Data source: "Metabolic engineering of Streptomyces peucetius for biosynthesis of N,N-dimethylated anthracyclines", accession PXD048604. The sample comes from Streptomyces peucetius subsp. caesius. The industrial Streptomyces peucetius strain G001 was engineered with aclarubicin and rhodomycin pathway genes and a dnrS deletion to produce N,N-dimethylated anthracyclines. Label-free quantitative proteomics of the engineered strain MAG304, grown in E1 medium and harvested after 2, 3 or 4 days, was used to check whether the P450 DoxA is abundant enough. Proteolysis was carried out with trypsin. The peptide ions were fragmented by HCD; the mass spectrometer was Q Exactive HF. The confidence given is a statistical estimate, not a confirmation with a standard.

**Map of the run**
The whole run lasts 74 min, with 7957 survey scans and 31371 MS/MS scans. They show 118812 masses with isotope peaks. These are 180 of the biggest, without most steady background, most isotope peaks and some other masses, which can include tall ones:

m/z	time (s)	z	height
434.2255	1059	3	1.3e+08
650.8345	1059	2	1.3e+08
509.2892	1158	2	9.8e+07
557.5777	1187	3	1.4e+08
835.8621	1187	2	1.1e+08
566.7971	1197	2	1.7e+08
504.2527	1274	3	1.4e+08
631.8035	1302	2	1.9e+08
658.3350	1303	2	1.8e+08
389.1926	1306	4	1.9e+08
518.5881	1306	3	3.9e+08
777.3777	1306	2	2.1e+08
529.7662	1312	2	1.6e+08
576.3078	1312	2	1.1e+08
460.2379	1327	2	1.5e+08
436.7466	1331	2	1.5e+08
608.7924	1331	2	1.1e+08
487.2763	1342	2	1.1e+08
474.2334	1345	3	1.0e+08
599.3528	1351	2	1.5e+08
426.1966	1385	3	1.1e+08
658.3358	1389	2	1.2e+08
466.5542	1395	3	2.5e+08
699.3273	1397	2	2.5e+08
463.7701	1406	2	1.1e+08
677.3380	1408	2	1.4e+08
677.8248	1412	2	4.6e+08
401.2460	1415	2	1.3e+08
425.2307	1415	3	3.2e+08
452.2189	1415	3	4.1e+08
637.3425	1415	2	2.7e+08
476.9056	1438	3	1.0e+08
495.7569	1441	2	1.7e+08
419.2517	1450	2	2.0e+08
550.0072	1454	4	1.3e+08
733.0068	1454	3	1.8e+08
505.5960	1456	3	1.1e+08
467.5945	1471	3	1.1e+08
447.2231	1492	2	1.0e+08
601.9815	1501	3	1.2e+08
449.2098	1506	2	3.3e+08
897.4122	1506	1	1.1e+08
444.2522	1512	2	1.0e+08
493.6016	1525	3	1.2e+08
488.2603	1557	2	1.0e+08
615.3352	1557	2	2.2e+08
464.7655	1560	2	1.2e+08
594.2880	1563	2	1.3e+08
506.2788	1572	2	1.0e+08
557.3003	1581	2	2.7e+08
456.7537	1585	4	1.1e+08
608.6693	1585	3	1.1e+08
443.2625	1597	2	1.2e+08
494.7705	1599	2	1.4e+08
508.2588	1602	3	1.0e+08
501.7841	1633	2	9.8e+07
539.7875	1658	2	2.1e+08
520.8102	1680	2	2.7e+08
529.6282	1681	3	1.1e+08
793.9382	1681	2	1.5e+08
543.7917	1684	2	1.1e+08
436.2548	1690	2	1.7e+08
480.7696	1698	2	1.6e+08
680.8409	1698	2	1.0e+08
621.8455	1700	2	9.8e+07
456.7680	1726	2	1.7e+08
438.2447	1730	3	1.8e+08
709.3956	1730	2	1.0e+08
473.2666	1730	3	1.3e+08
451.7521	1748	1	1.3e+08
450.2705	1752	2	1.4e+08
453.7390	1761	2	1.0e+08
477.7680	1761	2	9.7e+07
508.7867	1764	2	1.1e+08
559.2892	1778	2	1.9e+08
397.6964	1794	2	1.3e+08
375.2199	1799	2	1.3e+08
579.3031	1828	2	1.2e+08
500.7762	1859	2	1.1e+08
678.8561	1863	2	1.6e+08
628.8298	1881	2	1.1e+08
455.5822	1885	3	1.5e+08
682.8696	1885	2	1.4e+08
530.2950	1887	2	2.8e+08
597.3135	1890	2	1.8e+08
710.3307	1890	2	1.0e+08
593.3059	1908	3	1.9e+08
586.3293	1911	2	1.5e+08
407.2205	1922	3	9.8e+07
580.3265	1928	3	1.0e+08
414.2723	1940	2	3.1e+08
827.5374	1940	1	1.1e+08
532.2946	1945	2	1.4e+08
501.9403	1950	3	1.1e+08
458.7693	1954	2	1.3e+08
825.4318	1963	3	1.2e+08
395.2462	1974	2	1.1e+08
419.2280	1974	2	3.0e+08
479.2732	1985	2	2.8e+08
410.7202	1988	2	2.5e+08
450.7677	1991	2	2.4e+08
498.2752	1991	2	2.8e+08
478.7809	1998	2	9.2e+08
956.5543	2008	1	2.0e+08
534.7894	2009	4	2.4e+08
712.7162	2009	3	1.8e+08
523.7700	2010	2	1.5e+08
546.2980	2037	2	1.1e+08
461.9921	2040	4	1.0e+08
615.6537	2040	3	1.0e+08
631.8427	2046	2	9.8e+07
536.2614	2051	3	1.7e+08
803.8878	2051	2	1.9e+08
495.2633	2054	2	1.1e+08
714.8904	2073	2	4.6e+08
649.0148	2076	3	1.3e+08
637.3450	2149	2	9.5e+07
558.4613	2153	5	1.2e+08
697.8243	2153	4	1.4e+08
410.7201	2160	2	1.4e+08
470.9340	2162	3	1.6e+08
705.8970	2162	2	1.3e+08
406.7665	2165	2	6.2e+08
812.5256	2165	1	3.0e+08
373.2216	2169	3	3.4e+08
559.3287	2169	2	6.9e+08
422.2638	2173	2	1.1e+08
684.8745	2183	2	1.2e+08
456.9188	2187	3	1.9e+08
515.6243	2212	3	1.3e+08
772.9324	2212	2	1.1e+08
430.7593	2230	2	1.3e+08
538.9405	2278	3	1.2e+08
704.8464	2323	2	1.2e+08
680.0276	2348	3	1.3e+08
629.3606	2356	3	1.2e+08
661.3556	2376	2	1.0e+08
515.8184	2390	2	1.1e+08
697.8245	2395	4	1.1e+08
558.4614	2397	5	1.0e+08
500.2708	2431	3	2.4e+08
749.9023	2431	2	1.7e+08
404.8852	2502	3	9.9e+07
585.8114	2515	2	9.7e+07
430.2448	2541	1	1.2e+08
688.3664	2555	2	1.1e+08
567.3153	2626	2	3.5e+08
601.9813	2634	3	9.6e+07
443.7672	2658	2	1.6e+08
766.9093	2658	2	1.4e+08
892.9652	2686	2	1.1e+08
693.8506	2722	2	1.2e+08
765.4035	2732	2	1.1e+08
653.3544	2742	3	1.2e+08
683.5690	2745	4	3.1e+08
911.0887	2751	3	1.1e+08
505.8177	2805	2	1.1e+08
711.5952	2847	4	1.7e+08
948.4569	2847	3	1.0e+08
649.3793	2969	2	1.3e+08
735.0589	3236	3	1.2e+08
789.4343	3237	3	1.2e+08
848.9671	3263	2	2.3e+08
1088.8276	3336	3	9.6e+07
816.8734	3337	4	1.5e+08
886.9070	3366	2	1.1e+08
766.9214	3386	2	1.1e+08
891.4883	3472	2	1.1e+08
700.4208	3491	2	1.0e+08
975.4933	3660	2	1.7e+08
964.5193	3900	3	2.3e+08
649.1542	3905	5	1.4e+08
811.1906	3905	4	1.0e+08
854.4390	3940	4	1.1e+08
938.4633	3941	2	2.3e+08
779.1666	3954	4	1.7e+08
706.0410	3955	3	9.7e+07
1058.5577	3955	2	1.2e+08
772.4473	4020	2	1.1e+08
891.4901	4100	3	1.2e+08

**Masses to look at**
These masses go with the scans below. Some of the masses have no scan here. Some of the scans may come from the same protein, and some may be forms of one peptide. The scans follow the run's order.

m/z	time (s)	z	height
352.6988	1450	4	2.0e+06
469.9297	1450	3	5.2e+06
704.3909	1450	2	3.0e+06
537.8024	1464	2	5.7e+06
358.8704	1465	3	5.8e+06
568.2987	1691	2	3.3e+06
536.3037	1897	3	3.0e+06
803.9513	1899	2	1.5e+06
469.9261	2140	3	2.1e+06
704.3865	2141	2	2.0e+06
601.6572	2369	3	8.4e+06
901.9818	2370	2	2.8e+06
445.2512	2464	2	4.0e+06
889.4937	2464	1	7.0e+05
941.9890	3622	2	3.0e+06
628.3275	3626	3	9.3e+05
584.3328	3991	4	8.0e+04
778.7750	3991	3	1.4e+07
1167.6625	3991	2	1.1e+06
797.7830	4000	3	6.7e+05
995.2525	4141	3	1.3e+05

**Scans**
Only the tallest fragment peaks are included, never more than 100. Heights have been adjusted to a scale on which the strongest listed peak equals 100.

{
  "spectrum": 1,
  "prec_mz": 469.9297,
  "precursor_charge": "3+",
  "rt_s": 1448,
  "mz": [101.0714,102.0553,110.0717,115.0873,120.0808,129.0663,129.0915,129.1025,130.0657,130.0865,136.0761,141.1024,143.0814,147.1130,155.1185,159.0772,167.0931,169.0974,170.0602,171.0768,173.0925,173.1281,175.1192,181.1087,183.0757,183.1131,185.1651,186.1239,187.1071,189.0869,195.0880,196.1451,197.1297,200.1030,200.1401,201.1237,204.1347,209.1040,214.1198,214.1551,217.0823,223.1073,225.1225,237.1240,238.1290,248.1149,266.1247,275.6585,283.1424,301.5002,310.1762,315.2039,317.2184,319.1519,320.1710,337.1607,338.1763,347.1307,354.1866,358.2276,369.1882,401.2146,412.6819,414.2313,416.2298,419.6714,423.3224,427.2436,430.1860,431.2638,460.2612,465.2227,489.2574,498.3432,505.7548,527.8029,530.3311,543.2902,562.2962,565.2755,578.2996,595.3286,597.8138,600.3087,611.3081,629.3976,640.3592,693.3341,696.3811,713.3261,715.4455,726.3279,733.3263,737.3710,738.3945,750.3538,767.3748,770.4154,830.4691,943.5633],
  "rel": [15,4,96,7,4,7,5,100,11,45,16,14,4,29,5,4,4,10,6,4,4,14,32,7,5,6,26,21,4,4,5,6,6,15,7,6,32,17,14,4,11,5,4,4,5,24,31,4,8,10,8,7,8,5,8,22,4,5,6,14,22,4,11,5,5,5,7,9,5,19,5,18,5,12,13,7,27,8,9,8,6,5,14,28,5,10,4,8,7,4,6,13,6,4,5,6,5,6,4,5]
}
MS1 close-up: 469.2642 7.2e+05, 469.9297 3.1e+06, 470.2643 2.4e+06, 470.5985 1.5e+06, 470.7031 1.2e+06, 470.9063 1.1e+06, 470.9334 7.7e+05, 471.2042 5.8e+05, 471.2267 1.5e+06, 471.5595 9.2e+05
Assignments:
101.0714 → a2
110.0717 → imm(H)
129.0663 → b2
129.1025 → y1-H2O
130.0865 → y1-NH3
147.1130 → y1
186.1239 → y2-H2O
187.1071 → y2-NH3
204.1347 → y2
238.1290 → a3
248.1149 → b3-H2O
266.1247 → b3
317.2184 → y3
319.1519 → b4-H2O
337.1607 → b4
358.2276 → y7^2
414.2313 → y4-NH3
427.2436 → y12^3
431.2638 → y4
465.2227 → b5
489.2574 → b10^2
527.8029 → y10-NH3^2
530.3311 → y5
578.2996 → b6
640.3592 → y12^2
693.3341 → b7
715.4455 → y7
733.3263 → b8-NH3
750.3538 → b8
830.4691 → y8
943.5633 → y9
Suggested sequence: GAHAQLDGKVNIGK (confident, 99%)

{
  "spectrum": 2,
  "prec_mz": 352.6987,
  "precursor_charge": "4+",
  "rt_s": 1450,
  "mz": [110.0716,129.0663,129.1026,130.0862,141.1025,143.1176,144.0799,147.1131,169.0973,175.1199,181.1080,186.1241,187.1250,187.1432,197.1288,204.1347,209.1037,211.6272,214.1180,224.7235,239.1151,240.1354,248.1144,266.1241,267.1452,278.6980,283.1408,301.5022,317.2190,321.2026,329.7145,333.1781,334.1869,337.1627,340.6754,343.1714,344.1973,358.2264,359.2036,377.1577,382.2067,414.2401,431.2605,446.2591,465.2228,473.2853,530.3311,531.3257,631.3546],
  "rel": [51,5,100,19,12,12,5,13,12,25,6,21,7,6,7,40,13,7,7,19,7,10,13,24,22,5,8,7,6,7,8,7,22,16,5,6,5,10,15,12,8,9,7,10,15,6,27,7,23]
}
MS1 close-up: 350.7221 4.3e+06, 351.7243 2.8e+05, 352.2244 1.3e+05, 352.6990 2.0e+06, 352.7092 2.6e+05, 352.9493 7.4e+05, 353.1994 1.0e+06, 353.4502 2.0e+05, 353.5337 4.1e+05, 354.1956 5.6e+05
Same neutral mass as scan 1, at another charge and at about the same time. Shared peaks include scan 1's b4, b5, y1, y2, y3, y4, y5 and y7^2.
Assignments:
110.0716 → imm(H)
129.0663 → b2
129.1026 → y1-H2O
130.0862 → y1-NH3
147.1131 → y1
181.1080 → internal AH-CO
186.1241 → y2-H2O
187.1250 → y2-H2O M+1
204.1347 → y2
209.1037 → internal AH
214.1180 → internal VN
248.1144 → b3-H2O
266.1241 → b3
317.2190 → y3
321.2026 → y6-NH3^2
329.7145 → y6^2
337.1627 → b4
358.2264 → y7^2
414.2401 → y4-NH3
431.2605 → y4
465.2228 → b5
530.3311 → y5
631.3546 → y12-H2O^2
Suggested sequence: GAHAQLDGKVNIGK (confident, 99%)

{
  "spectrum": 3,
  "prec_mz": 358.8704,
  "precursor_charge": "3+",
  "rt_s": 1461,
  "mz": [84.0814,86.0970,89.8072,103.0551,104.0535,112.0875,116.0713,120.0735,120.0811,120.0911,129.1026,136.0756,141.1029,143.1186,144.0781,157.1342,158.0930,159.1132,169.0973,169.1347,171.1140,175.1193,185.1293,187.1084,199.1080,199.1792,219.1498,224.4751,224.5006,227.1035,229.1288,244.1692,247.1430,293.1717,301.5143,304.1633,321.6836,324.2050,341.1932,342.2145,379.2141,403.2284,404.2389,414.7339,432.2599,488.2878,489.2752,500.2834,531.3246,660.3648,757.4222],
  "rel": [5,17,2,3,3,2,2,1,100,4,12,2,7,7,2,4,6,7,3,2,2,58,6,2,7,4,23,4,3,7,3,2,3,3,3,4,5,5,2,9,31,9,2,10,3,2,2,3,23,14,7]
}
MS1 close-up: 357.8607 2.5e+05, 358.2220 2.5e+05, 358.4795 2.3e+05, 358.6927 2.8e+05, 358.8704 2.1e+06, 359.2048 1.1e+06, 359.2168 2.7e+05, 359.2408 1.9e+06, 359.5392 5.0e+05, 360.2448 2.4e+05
Assignments:
84.0814 → imm(K-NH3)
112.0875 → imm(R-NH3)
120.0811 → imm(F)
141.1029 → internal AP-CO
143.1186 → internal VA-CO
158.0930 → y1-NH3
169.0973 → internal AP
171.1140 → internal VA
175.1193 → y1
199.1080 → internal PE-CO
219.1498 → a2
227.1035 → internal PE
247.1430 → b2
304.1633 → y2
321.6836 → y5-H2O^2
379.2141 → y6^2
403.2284 → y3
414.7339 → y7^2
531.3246 → y4
660.3648 → y5
757.4222 → y6
Suggested sequence: FVAPEKVER (confident, 99%)
From: Response regulator transcription factor (OGH68_16910, A0ABY6IAX4)

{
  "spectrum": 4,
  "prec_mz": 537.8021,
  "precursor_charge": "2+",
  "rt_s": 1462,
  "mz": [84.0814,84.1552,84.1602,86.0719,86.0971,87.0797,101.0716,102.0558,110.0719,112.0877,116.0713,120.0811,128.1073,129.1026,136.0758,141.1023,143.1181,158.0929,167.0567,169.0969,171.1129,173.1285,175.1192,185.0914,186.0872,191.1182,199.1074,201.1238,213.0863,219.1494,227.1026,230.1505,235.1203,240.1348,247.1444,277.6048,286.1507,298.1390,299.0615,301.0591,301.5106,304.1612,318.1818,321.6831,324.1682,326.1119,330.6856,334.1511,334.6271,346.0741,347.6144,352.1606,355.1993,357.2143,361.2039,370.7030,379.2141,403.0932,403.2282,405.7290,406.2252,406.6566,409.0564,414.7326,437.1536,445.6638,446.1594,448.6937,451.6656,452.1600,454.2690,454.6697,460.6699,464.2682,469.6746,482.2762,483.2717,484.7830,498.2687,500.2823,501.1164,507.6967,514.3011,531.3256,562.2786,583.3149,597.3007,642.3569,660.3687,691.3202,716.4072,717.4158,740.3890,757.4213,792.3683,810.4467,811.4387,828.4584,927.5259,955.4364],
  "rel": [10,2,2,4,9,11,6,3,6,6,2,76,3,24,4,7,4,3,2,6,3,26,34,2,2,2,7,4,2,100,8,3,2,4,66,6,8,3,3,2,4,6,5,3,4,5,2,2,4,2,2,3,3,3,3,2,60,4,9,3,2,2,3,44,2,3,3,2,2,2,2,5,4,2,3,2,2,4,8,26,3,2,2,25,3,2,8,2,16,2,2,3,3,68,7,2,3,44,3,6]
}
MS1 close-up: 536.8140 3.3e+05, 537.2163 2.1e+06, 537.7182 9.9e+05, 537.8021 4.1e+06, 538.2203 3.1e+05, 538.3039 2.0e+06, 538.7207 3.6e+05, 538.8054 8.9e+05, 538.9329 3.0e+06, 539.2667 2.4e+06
The same neutral mass as scan 3, in a different charge state and at about the same time. Shared peaks include that scan's y1, y2, y3, y4, y5, y6, y6^2 and y7^2.
Assignments:
84.0814 → imm(K-NH3)
102.0558 → imm(E)
112.0877 → imm(R-NH3)
120.0811 → imm(F)
141.1023 → internal AP-CO
143.1181 → internal VA-CO
158.0929 → y1-NH3
169.0969 → internal AP
171.1129 → internal VA
175.1192 → y1
199.1074 → internal PE-CO
219.1494 → a2
227.1026 → internal PE
247.1444 → b2
286.1507 → y2-H2O
298.1390 → internal APE
304.1612 → y2
318.1818 → b3
321.6831 → y5-H2O^2
330.6856 → y5^2
355.1993 → internal PEK
357.2143 → internal EKV
370.7030 → y6-NH3^2
379.2141 → y6^2
403.2282 → y3
405.7290 → y7-H2O^2
414.7326 → y7^2
454.2690 → internal PEKV
464.2682 → y8^2
514.3011 → y4-NH3
531.3256 → y4
642.3569 → y5-H2O
660.3687 → y5
740.3890 → y6-NH3
757.4213 → y6
810.4467 → y7-H2O
811.4387 → y7-NH3
828.4584 → y7
927.5259 → y8
Suggested sequence: FVAPEKVER (confident, 99%)
From: Response regulator transcription factor (OGH68_16910, A0ABY6IAX4)

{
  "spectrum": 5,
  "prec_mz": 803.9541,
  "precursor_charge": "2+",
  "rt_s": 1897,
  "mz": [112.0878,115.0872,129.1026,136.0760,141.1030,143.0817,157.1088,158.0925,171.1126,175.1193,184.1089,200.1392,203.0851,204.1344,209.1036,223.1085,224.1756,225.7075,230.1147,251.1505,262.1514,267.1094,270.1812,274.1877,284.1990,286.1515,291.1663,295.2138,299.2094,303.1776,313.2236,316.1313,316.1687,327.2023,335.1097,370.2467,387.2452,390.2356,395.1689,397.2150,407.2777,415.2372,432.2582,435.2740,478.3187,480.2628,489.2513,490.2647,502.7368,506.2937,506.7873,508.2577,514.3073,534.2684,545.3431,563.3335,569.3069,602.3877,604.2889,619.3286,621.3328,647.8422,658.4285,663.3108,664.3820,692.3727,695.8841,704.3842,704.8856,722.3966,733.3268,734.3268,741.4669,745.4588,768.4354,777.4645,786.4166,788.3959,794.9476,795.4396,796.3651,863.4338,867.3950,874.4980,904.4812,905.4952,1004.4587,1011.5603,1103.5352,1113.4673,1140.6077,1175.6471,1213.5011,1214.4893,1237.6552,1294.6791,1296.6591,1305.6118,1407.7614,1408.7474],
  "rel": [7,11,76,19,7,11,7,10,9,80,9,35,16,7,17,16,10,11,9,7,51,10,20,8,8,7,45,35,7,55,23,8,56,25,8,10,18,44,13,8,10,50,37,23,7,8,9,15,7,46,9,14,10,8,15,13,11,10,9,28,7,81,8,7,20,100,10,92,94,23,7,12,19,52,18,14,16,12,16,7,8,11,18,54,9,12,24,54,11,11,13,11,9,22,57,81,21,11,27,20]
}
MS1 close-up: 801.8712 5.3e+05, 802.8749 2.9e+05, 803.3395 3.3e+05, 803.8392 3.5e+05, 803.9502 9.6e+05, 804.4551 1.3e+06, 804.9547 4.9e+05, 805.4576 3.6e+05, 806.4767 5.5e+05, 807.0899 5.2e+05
Assignments:
112.0878 → imm(R-NH3)
157.1088 → y1-H2O
158.0925 → y1-NH3
175.1193 → y1
200.1392 → b2
274.1877 → y2
284.1990 → internal LIG
295.2138 → b3-H2O
299.2094 → internal KLG
313.2236 → b3
370.2467 → b4
432.2582 → y4
545.3431 → y5
619.3286 → y11^2
647.8422 → y12^2
658.4285 → y6
704.3842 → y13^2
704.8856 → y13^2 M+1
745.4588 → y7
768.4354 → y14^2
794.9476 → p-H2O^2
795.4396 → p-NH3^2
874.4980 → y8
1011.5603 → y9
1140.6077 → y10
1175.6471 → b11
1237.6552 → y11
1294.6791 → y12
1407.7614 → y13
Suggested sequence: AKLGPEHESLIGTVR (confident, 99%)
From: Response regulator transcription factor (OGH68_16910, A0ABY6IAX4)

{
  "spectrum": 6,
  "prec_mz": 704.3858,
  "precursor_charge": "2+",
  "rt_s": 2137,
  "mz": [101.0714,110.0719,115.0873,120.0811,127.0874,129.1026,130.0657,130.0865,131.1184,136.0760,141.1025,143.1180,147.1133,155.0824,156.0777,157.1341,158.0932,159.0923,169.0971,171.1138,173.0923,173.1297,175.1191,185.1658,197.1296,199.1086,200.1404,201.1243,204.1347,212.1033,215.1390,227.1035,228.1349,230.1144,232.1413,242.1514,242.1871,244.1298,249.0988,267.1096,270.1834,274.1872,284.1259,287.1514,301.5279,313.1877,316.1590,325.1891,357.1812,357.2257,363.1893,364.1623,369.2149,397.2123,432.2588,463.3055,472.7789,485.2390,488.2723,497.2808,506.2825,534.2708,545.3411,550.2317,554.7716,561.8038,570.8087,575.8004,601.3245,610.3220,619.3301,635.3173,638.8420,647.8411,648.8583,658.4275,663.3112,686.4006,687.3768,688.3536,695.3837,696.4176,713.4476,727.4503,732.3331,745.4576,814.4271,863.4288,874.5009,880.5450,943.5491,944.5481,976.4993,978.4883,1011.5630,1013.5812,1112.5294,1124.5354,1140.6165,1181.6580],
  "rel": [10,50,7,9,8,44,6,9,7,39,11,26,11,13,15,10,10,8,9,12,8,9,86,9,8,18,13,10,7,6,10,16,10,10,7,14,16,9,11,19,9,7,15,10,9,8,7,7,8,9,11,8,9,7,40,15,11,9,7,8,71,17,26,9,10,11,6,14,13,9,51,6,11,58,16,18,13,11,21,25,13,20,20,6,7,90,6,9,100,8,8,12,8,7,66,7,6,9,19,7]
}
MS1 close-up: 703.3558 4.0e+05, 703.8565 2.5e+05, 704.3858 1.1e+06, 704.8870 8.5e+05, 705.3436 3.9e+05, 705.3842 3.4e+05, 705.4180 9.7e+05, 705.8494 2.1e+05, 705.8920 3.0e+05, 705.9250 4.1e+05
Against scan 5, the neutral mass is about 199.14 Da lighter. Recurring here: that scan's y5, y6, y7, y8, y9, y10, y11^2 and y12^2. Shifted by that mass: scan 5's b4 to 171.1138 (b2 here), b11 to 976.4993 (b9 here).
Assignments:
110.0719 → imm(H)
127.0874 → internal GP-CO
143.1180 → a2
155.0824 → internal GP
158.0932 → y1-NH3
171.1138 → b2
173.1297 → internal SL-CO
175.1191 → y1
199.1086 → internal PE-CO
201.1243 → internal SL
227.1035 → internal PE
249.0988 → internal EH-H2O
267.1096 → internal EH
274.1872 → y2
284.1259 → internal GPE
357.2257 → y3-H2O
364.1623 → internal PEH
369.2149 → a4
397.2123 → b4
432.2588 → y4
497.2808 → y9-H2O^2
506.2825 → y9^2
534.2708 → b5
545.3411 → y5
561.8038 → y10-H2O^2
570.8087 → y10^2
610.3220 → y11-H2O^2
619.3301 → y11^2
635.3173 → a6
638.8420 → y12-H2O^2
647.8411 → y12^2
658.4275 → y6
663.3112 → b6
695.3837 → p-H2O^2
727.4503 → y7-H2O
732.3331 → b7-H2O
745.4576 → y7
863.4288 → b8
874.5009 → y8
976.4993 → b9
1011.5630 → y9
1140.6165 → y10
Suggested sequence: LGPEHESLIGTVR (confident, 99%)
From: Response regulator transcription factor (OGH68_16910, A0ABY6IAX4)

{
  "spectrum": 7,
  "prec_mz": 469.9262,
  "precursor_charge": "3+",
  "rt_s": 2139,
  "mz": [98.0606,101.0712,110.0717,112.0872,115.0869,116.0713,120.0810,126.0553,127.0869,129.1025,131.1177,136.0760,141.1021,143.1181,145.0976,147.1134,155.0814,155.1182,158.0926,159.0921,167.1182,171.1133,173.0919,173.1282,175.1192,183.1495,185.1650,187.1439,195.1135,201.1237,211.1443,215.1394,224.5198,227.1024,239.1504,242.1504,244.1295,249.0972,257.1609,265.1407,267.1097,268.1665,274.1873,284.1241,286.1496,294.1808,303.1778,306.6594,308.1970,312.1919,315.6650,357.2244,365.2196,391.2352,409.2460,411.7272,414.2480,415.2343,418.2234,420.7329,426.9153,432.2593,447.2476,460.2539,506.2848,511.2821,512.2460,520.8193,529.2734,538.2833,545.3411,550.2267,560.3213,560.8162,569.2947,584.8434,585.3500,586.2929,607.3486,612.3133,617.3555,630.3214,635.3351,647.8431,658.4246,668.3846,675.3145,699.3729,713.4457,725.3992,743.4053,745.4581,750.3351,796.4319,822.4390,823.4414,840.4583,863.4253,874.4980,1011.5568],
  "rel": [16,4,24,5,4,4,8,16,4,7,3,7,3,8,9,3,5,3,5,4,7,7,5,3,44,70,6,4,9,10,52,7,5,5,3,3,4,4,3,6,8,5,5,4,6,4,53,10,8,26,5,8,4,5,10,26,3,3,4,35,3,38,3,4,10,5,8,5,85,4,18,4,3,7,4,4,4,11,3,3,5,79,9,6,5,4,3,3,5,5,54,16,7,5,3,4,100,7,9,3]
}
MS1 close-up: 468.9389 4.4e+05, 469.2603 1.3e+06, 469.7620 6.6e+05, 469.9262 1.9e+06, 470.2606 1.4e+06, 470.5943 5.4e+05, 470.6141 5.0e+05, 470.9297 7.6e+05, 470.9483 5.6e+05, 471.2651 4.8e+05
Same neutral mass as scan 6, at another charge and at about the same time. The peaks in common include scan 6's y4, y5, y6, y7, y8, y9, y9^2 and y12^2.
Assignments:
110.0717 → imm(H)
112.0872 → imm(R-NH3)
143.1181 → a2
158.0926 → y1-NH3
171.1133 → b2
175.1192 → y1
257.1609 → y2-NH3
268.1665 → b3
274.1873 → y2
357.2244 → y3-H2O
414.2480 → y4-H2O
415.2343 → y4-NH3
432.2593 → y4
506.2848 → y9^2
545.3411 → y5
647.8431 → y12^2
658.4246 → y6
745.4581 → y7
750.3351 → b7
863.4253 → b8
874.4980 → y8
1011.5568 → y9
Suggested sequence: LGPEHESLIGTVR (confident, 99%)
From: Response regulator transcription factor (OGH68_16910, A0ABY6IAX4)

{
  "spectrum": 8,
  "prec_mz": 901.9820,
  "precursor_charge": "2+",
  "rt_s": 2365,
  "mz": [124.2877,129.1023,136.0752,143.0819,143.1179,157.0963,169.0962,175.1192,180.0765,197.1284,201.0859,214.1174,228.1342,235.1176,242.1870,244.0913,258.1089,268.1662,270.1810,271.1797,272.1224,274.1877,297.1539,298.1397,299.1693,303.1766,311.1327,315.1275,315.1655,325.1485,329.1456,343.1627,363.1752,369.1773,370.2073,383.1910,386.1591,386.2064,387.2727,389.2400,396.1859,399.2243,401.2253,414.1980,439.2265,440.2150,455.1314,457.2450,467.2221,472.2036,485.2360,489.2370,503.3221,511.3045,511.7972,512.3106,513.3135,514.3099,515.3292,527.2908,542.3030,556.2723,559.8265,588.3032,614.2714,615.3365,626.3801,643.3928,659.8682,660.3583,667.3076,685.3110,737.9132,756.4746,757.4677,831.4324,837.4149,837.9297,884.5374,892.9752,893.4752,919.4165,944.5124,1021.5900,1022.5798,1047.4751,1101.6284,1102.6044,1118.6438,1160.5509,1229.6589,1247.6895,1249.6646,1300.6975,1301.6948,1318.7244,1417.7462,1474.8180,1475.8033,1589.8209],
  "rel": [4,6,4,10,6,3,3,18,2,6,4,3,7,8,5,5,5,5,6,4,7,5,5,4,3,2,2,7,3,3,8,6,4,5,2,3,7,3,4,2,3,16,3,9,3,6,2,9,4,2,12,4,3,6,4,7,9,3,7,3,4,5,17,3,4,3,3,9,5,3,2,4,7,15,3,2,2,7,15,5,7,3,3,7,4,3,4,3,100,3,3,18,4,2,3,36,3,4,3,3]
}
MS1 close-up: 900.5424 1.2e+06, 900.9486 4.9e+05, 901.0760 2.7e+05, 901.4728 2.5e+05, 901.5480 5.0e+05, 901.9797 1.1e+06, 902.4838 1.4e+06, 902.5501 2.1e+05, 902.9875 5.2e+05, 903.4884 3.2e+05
Assignments:
129.1023 → internal GV-CO
143.0819 → b2
157.0963 → internal GV
175.1192 → y1
201.0859 → internal AE
214.1174 → b3
228.1342 → internal GVA
235.1176 → internal PH
244.0913 → internal ADG
258.1089 → internal AAD
272.1224 → internal DGV
274.1877 → y2
298.1397 → internal AEP
311.1327 → b4-H2O
315.1275 → internal AADG
329.1456 → b4
343.1627 → internal ADGV
363.1752 → internal PHQ
370.2073 → internal QLQ
387.2727 → y3
467.2221 → b6-H2O
485.2360 → b6
511.3045 → y8^2
515.3292 → y4
556.2723 → b7
559.8265 → y9^2
615.3365 → y10-H2O^2
643.3928 → y5
659.8682 → y11^2
667.3076 → b8-H2O
685.3110 → b8
737.9132 → y13^2
756.4746 → y6
884.5374 → y7
892.9752 → p-H2O^2
893.4752 → p-NH3^2
919.4165 → b10
1021.5900 → y8
1047.4751 → b11
1101.6284 → y9-NH3
1118.6438 → y9
1229.6589 → y10-H2O
1247.6895 → y10
1300.6975 → y11-H2O
1301.6948 → y11-NH3
1318.7244 → y11
1474.8180 → y13
1589.8209 → y14
Suggested sequence: AAADGVAEPHQLQQLVR (confident, 99%)

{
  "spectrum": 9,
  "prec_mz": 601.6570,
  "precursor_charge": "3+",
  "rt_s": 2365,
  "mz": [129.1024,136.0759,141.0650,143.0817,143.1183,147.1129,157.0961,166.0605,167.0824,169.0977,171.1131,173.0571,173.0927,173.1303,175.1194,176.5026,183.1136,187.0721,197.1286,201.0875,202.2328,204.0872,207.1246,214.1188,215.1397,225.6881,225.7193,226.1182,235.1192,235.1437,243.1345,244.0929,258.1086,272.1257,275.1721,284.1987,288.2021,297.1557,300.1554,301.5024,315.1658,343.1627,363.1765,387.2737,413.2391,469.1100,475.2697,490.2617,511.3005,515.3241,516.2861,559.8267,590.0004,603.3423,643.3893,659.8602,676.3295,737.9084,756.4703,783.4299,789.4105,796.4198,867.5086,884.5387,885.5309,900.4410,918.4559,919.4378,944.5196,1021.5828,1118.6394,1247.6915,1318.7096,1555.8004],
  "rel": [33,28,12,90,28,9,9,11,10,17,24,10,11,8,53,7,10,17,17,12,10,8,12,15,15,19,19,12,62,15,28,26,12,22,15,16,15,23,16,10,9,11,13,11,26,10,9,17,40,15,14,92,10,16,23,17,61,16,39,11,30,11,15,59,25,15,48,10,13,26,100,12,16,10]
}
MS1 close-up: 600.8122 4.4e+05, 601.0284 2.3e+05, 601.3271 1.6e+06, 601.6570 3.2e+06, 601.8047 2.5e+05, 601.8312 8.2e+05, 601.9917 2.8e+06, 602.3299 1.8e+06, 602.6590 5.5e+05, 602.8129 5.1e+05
The same neutral mass as scan 8, in a different charge state and at about the same time. Recurring here: scan 8's y8, y8^2, y9, y9^2, y10, y11, y11^2 and y13^2.
Assignments:
143.0817 → b2
175.1194 → y1
214.1188 → b3
244.0929 → internal ADG
258.1086 → internal AAD
272.1257 → internal DGV
300.1554 → internal VAE
343.1627 → internal ADGV
363.1765 → internal PHQ
387.2737 → y3
511.3005 → y8^2
515.3241 → y4
559.8267 → y9^2
643.3893 → y5
659.8602 → y11^2
737.9084 → y13^2
756.4703 → y6
867.5086 → y7-NH3
884.5387 → y7
919.4378 → b10
1021.5828 → y8
1118.6394 → y9
1247.6915 → y10
1318.7096 → y11
Suggested sequence: AAADGVAEPHQLQQLVR (confident, 99%)
Probable second peptide in the scan: GLIEIGEGASGAK (2+, m/z 601.33): y1 147.1129, b2 171.1131, y3 275.1721, b3 284.1987, b4 413.2391, y6 490.2617, y8 676.3295, y9 789.4105, y10 918.4559

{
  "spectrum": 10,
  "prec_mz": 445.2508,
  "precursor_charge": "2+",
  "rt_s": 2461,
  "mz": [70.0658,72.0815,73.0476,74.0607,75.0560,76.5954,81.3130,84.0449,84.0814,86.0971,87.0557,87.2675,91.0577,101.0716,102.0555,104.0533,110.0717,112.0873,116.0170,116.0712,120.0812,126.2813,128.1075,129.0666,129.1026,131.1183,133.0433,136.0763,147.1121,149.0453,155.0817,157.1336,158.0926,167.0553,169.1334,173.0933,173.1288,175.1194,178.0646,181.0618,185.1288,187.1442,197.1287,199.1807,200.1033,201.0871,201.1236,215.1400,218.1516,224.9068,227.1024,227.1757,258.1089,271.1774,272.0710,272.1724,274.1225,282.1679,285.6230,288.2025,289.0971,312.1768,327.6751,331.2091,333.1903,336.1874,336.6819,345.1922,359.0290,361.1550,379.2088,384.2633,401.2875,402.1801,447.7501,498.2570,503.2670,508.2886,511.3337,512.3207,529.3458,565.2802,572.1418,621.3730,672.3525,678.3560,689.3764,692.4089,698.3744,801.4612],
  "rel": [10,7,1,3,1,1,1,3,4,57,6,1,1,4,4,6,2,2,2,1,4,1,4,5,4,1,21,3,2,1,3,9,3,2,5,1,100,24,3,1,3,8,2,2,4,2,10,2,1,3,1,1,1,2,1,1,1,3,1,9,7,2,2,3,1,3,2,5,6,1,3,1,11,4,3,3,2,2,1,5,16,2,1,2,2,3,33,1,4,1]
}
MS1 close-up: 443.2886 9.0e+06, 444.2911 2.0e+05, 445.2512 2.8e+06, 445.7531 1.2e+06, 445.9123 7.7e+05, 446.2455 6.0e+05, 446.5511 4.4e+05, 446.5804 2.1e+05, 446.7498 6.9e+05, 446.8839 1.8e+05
Assignments:
84.0449 → imm(Q-NH3)
86.0971 → imm(L/I)
101.0716 → imm(Q)
112.0873 → imm(R-NH3)
133.0433 → imm(C(cam))
158.0926 → y1-NH3
173.1288 → a2
175.1194 → y1
199.1807 → internal LL-CO
201.1236 → b2
227.1757 → internal LL
271.1774 → y2-NH3
274.1225 → internal LC[+57.0215]
288.2025 → y2
289.0971 → internal C[+57.0215]Q
336.6819 → y5-NH3^2
345.1922 → y5^2
361.1550 → b3
384.2633 → y3-NH3
401.2875 → y3
402.1801 → internal LC[+57.0215]Q
511.3337 → y4-H2O
512.3207 → y4-NH3
529.3458 → y4
672.3525 → y5-NH3
689.3764 → y5
Suggested sequence: SLC[+57.0215]QLLR (confident, 99%)
From: Response regulator transcription factor (OGH68_16910, A0ABY6IAX4)

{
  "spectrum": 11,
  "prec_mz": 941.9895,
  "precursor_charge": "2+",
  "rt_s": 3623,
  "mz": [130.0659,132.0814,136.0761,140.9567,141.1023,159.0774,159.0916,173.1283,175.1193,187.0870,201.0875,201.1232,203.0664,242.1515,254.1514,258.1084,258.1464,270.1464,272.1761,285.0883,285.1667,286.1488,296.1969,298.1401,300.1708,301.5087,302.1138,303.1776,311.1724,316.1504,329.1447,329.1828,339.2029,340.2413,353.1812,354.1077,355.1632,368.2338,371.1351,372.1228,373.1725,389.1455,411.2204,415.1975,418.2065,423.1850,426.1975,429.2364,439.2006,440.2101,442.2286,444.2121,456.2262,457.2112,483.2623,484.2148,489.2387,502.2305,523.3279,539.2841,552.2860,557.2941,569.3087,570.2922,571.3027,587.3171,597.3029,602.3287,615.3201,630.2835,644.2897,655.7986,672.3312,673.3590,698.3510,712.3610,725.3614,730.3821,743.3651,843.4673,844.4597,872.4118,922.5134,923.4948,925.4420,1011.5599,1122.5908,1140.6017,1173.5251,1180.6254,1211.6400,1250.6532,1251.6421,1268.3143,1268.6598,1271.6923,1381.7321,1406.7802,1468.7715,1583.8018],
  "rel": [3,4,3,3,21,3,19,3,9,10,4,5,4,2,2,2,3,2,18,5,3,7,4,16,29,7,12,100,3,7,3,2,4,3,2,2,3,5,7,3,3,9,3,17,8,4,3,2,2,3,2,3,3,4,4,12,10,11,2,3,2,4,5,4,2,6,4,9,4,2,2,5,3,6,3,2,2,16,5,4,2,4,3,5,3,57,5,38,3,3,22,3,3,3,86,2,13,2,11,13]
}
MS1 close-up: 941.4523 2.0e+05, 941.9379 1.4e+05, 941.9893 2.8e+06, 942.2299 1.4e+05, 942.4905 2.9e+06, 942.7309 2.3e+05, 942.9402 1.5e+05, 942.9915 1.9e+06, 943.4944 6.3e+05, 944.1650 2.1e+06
Assignments:
159.0916 → imm(W)
173.1283 → internal SL-CO
175.1193 → y1
201.0875 → internal AE
201.1232 → internal SL
203.0664 → internal DS
242.1515 → internal LGA
258.1084 → internal GAE
258.1464 → internal SLG
272.1761 → a2
285.1667 → y2-H2O
286.1488 → y2-NH3
298.1401 → internal EAP
300.1708 → b2
302.1138 → internal WD
303.1776 → y2
316.1504 → internal DSL
329.1447 → internal GAEA
329.1828 → internal SLGA
339.2029 → internal APLG
371.1351 → internal WDS-H2O
373.1725 → internal DSLG
389.1455 → internal WDS
411.2204 → internal EAPL
415.1975 → b3
418.2065 → y3
484.2148 → b4-H2O
489.2387 → y4
502.2305 → b4
523.3279 → internal PLGALA
587.3171 → a5
597.3029 → b5-H2O
602.3287 → y5
615.3201 → b5
672.3312 → b6
673.3590 → y6
725.3614 → b7-H2O
730.3821 → y7
743.3651 → b7
843.4673 → y8
872.4118 → b8
922.5134 → y9-H2O
923.4948 → y9-NH3
925.4420 → b9-H2O
1011.5599 → y10
1122.5908 → y11-H2O
1140.6017 → y11
1211.6400 → y12
1250.6532 → y13-H2O
1251.6421 → y13-NH3
1268.6598 → y13
1381.7321 → y14
1468.7715 → y15
1583.8018 → y16
Suggested sequence: LWDSLGAEAPLGALADQR (confident, 99%)

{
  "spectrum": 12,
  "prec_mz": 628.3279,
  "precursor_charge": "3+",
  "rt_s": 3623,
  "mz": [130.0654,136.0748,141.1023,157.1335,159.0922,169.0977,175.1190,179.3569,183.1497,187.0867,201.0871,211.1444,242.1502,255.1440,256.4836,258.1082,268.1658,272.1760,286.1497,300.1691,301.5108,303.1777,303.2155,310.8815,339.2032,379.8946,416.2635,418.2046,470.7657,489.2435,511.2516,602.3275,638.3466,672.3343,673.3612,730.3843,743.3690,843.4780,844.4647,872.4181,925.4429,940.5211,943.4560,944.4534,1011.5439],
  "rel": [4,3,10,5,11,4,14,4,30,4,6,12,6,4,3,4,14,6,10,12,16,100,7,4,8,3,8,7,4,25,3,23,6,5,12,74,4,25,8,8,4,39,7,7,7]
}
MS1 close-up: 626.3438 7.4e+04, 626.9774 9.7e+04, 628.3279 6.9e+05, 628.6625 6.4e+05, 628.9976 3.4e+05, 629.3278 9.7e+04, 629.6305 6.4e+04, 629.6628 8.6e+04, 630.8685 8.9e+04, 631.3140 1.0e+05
Same neutral mass as scan 11, at another charge and at about the same time. The peaks in common include that scan's y2, y3, y4, y5, y6, y7, y8 and y10.
Assignments:
141.1023 → internal AP-CO
159.0922 → imm(W)
169.0977 → internal AP
175.1190 → y1
183.1497 → internal PL-CO
201.0871 → internal AE
211.1444 → internal PL
242.1502 → internal LGA
258.1082 → internal GAE
268.1658 → internal PLG
272.1760 → a2
286.1497 → y2-NH3
300.1691 → b2
303.1777 → y2
339.2032 → internal APLG
418.2046 → y3
470.7657 → y9^2
489.2435 → y4
602.3275 → y5
672.3343 → b6
673.3612 → y6
730.3843 → y7
743.3690 → b7
843.4780 → y8
872.4181 → b8
925.4429 → b9-H2O
940.5211 → y9
943.4560 → b9
944.4534 → b9 M+1
1011.5439 → y10
Suggested sequence: LWDSLGAEAPLGALADQR (confident, 99%)

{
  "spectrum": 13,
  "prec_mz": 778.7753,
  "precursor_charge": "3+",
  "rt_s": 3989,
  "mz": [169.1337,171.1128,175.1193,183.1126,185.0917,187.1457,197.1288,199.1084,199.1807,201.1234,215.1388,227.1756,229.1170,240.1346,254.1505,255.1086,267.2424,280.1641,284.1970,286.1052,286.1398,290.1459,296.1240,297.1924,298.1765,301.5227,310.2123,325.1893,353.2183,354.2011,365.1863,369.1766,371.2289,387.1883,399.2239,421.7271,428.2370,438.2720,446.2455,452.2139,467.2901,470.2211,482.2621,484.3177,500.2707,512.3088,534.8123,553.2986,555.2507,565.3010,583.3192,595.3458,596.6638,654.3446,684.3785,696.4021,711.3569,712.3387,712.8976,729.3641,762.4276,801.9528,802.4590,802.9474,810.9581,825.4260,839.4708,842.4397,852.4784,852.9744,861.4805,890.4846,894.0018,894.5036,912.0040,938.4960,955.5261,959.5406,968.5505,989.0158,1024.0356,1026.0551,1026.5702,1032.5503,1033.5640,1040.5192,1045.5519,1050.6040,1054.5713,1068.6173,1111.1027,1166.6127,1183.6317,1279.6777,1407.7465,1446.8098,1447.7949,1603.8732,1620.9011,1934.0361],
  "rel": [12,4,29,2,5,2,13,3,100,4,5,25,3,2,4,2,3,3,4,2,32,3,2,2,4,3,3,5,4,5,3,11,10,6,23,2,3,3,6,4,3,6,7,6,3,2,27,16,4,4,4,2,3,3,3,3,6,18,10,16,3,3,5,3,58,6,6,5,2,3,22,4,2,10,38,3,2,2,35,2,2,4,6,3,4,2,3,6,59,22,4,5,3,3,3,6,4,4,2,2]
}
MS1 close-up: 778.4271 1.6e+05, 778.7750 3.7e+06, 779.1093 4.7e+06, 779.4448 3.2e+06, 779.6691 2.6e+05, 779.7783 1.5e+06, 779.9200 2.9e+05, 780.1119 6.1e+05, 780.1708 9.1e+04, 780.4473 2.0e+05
Assignments:
169.1337 → internal PV-CO
171.1128 → internal IG
175.1193 → y1
187.1457 → internal LT-CO
197.1288 → internal PV
199.1084 → internal TP
199.1807 → a2
201.1234 → internal DL-CO
215.1388 → internal LT
227.1756 → b2
229.1170 → internal DL
254.1505 → internal PVG
280.1641 → internal TPV-H2O
284.1970 → b3
286.1398 → internal IGD
290.1459 → y2
298.1765 → internal TPV
325.1893 → internal PVGA
365.1863 → y6^2
371.2289 → a4
387.1883 → internal GDLT
399.2239 → b4
421.7271 → y7^2
428.2370 → y3-H2O
438.2720 → internal PVGAL
446.2455 → y3
512.3088 → b5
534.8123 → y9^2
553.2986 → internal PVGALD
555.2507 → internal PGERD
583.3192 → y10-H2O^2
595.3458 → b6-H2O
684.3785 → y12^2
711.3569 → y6-H2O
712.3387 → y6-NH3
712.8976 → y13^2
729.3641 → y6
762.4276 → y14^2
801.9528 → y15-H2O^2
810.9581 → y15^2
825.4260 → y7-NH3
842.4397 → y7
852.4784 → y16-H2O^2
852.9744 → y16-NH3^2
861.4805 → y16^2
912.0040 → y17^2
938.4960 → y8-NH3
955.5261 → y8
959.5406 → y18-H2O^2
968.5505 → y18^2
1026.0551 → y19^2
1050.6040 → y9-H2O
1054.5713 → y20^2
1068.6173 → y9
1111.1027 → y21^2
1166.6127 → y10-NH3
1183.6317 → y10
1407.7465 → y13-NH3
1603.8732 → y15-NH3
1620.9011 → y15
Suggested sequence: LIGDLTTPVGALDLLLPGERDR (confident, 99%)

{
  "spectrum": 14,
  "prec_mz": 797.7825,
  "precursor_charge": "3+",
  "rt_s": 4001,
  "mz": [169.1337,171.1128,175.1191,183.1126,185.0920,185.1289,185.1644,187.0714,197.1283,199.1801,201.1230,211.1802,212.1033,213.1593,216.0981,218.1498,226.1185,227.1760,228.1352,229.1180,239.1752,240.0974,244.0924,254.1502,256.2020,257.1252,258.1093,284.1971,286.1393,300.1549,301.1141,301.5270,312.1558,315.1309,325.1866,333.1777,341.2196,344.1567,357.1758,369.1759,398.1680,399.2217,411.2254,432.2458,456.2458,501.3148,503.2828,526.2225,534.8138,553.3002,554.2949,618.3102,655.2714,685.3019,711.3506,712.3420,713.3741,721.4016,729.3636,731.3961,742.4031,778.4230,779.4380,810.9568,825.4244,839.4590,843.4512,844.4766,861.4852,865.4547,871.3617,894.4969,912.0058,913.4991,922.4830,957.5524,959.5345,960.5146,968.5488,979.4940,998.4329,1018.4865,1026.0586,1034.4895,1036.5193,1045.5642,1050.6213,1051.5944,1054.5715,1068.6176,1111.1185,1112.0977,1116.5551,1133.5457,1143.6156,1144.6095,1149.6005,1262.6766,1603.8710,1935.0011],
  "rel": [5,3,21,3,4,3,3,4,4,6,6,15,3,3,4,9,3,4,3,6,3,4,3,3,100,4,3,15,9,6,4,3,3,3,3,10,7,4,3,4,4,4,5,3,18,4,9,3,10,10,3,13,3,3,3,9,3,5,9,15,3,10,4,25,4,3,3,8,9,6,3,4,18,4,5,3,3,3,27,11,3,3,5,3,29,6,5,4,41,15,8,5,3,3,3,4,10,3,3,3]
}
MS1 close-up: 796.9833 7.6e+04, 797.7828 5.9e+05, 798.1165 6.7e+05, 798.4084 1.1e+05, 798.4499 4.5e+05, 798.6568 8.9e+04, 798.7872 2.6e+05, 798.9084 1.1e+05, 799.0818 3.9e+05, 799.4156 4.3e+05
Against scan 13, the neutral mass is about 57.02 Da heavier. Shared peaks include scan 13's y9^2, y15^2, y16^2, y17^2, y18^2, y19^2, y20^2 and y21^2. Moved by the same mass: scan 13's b2 to 284.1971, b3 to 341.2196, b4 to 456.2458.
Assignments:
169.1337 → internal PV-CO
171.1128 → b1
175.1191 → y1
185.1289 → internal AL
187.0714 → internal GE
197.1283 → internal PV
199.1801 → internal LL-CO
201.1230 → internal DL-CO
227.1760 → internal LL
228.1352 → internal VGA
229.1180 → internal DL
254.1502 → internal PVG
256.2020 → a2
284.1971 → b2
286.1393 → internal IGD
300.1549 → internal TTP
325.1866 → internal PVGA
341.2196 → b3
357.1758 → internal GALD
399.2217 → internal IGDL
456.2458 → b4
534.8138 → y9^2
553.3002 → internal PVGALD
711.3506 → y6-H2O
712.3420 → y6-NH3
729.3636 → y6
810.9568 → y15^2
825.4244 → y7-NH3
861.4852 → y16^2
912.0058 → y17^2
959.5345 → y18-H2O^2
968.5488 → y18^2
1026.0586 → y19^2
1045.5642 → y20-H2O^2
1051.5944 → b20^2
1054.5715 → y20^2
1068.6176 → y9
1111.1185 → y21^2
1603.8710 → y15-NH3
Suggested sequence: [+57.0215]-LIGDLTTPVGALDLLLPGERDR (fairly confident, 85%)

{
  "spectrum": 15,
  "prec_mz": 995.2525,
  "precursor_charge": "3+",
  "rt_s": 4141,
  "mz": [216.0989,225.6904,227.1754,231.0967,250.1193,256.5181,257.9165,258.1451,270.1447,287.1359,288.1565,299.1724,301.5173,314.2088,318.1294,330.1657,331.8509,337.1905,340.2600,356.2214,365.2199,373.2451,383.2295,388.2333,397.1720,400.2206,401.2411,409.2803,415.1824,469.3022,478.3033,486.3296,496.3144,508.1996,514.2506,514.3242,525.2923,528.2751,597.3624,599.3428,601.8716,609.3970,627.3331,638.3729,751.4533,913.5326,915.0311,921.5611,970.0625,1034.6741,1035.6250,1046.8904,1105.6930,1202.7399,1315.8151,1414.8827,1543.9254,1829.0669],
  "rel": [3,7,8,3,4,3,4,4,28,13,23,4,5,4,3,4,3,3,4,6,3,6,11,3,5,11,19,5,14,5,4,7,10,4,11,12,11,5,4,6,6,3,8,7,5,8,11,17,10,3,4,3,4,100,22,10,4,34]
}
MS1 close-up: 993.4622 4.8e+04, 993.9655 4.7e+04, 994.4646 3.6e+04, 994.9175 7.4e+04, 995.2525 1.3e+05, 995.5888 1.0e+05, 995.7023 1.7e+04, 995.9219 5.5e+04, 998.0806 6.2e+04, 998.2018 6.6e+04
Assignments:
216.0989 → internal TN
227.1754 → internal LL
231.0967 → internal TE
270.1447 → b3-H2O
287.1359 → internal TNA
288.1565 → b3
299.1724 → internal NAL
314.2088 → internal SLL
318.1294 → internal STE
330.1657 → internal TEV
340.2600 → internal LLL
373.2451 → a4
383.2295 → b4-H2O
388.2333 → y3
400.2206 → internal LTNA
401.2411 → b4
415.1824 → internal PSTE
486.3296 → a5
496.3144 → b5-H2O
514.2506 → internal PSTEV
514.3242 → b5
525.2923 → y4
601.8716 → y11^2
609.3970 → b6-H2O
627.3331 → internal PSTEVL
638.3729 → y5
751.4533 → y6
913.5326 → b9
915.0311 → y17^2
921.5611 → y8
970.0625 → y18-H2O^2
1035.6250 → y19^2
1105.6930 → y10
1202.7399 → y11
1315.8151 → y12
1414.8827 → y13
1543.9254 → y14
1829.0669 → y17
Suggested sequence: SSLLLLTNALQPSTEVLPALGLLLHNVR via the M+1 peak (confident, 98%)
From: Response regulator transcription factor (OGH68_16910, A0ABY6IAX4)

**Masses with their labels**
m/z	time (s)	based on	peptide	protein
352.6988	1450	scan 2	GAHAQLDGKVNIGK	-
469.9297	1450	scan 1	GAHAQLDGKVNIGK	-
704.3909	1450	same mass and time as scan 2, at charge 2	GAHAQLDGKVNIGK	-
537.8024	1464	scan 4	FVAPEKVER	Response regulator transcription factor (A0ABY6IAX4)
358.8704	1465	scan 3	FVAPEKVER	Response regulator transcription factor (A0ABY6IAX4)
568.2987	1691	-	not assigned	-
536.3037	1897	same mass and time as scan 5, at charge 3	AKLGPEHESLIGTVR	Response regulator transcription factor (A0ABY6IAX4)
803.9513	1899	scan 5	AKLGPEHESLIGTVR	Response regulator transcription factor (A0ABY6IAX4)
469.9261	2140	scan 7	LGPEHESLIGTVR	Response regulator transcription factor (A0ABY6IAX4)
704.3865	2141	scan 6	LGPEHESLIGTVR	Response regulator transcription factor (A0ABY6IAX4)
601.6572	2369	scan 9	AAADGVAEPHQLQQLVR	-
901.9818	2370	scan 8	AAADGVAEPHQLQQLVR	-
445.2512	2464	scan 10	SLC[+57.0215]QLLR	Response regulator transcription factor (A0ABY6IAX4)
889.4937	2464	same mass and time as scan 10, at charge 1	SLC[+57.0215]QLLR	Response regulator transcription factor (A0ABY6IAX4)
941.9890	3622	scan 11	LWDSLGAEAPLGALADQR	-
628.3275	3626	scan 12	LWDSLGAEAPLGALADQR	-
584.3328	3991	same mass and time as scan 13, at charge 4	LIGDLTTPVGALDLLLPGERDR	-
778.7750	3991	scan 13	LIGDLTTPVGALDLLLPGERDR	-
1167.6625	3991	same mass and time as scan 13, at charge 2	LIGDLTTPVGALDLLLPGERDR	-
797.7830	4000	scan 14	[+57.0215]-LIGDLTTPVGALDLLLPGERDR	-
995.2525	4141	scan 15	SSLLLLTNALQPSTEVLPALGLLLHNVR via the M+1 peak	Response regulator transcription factor (A0ABY6IAX4)

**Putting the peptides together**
- Scans 3, 4, 5, 6, 7, 10 and 15: 5 peptides of Response regulator transcription factor (OGH68_16910, A0ABY6IAX4). These scans cover residues 2-29, 60-66, 199-213 and 219-227 of its 259 residues.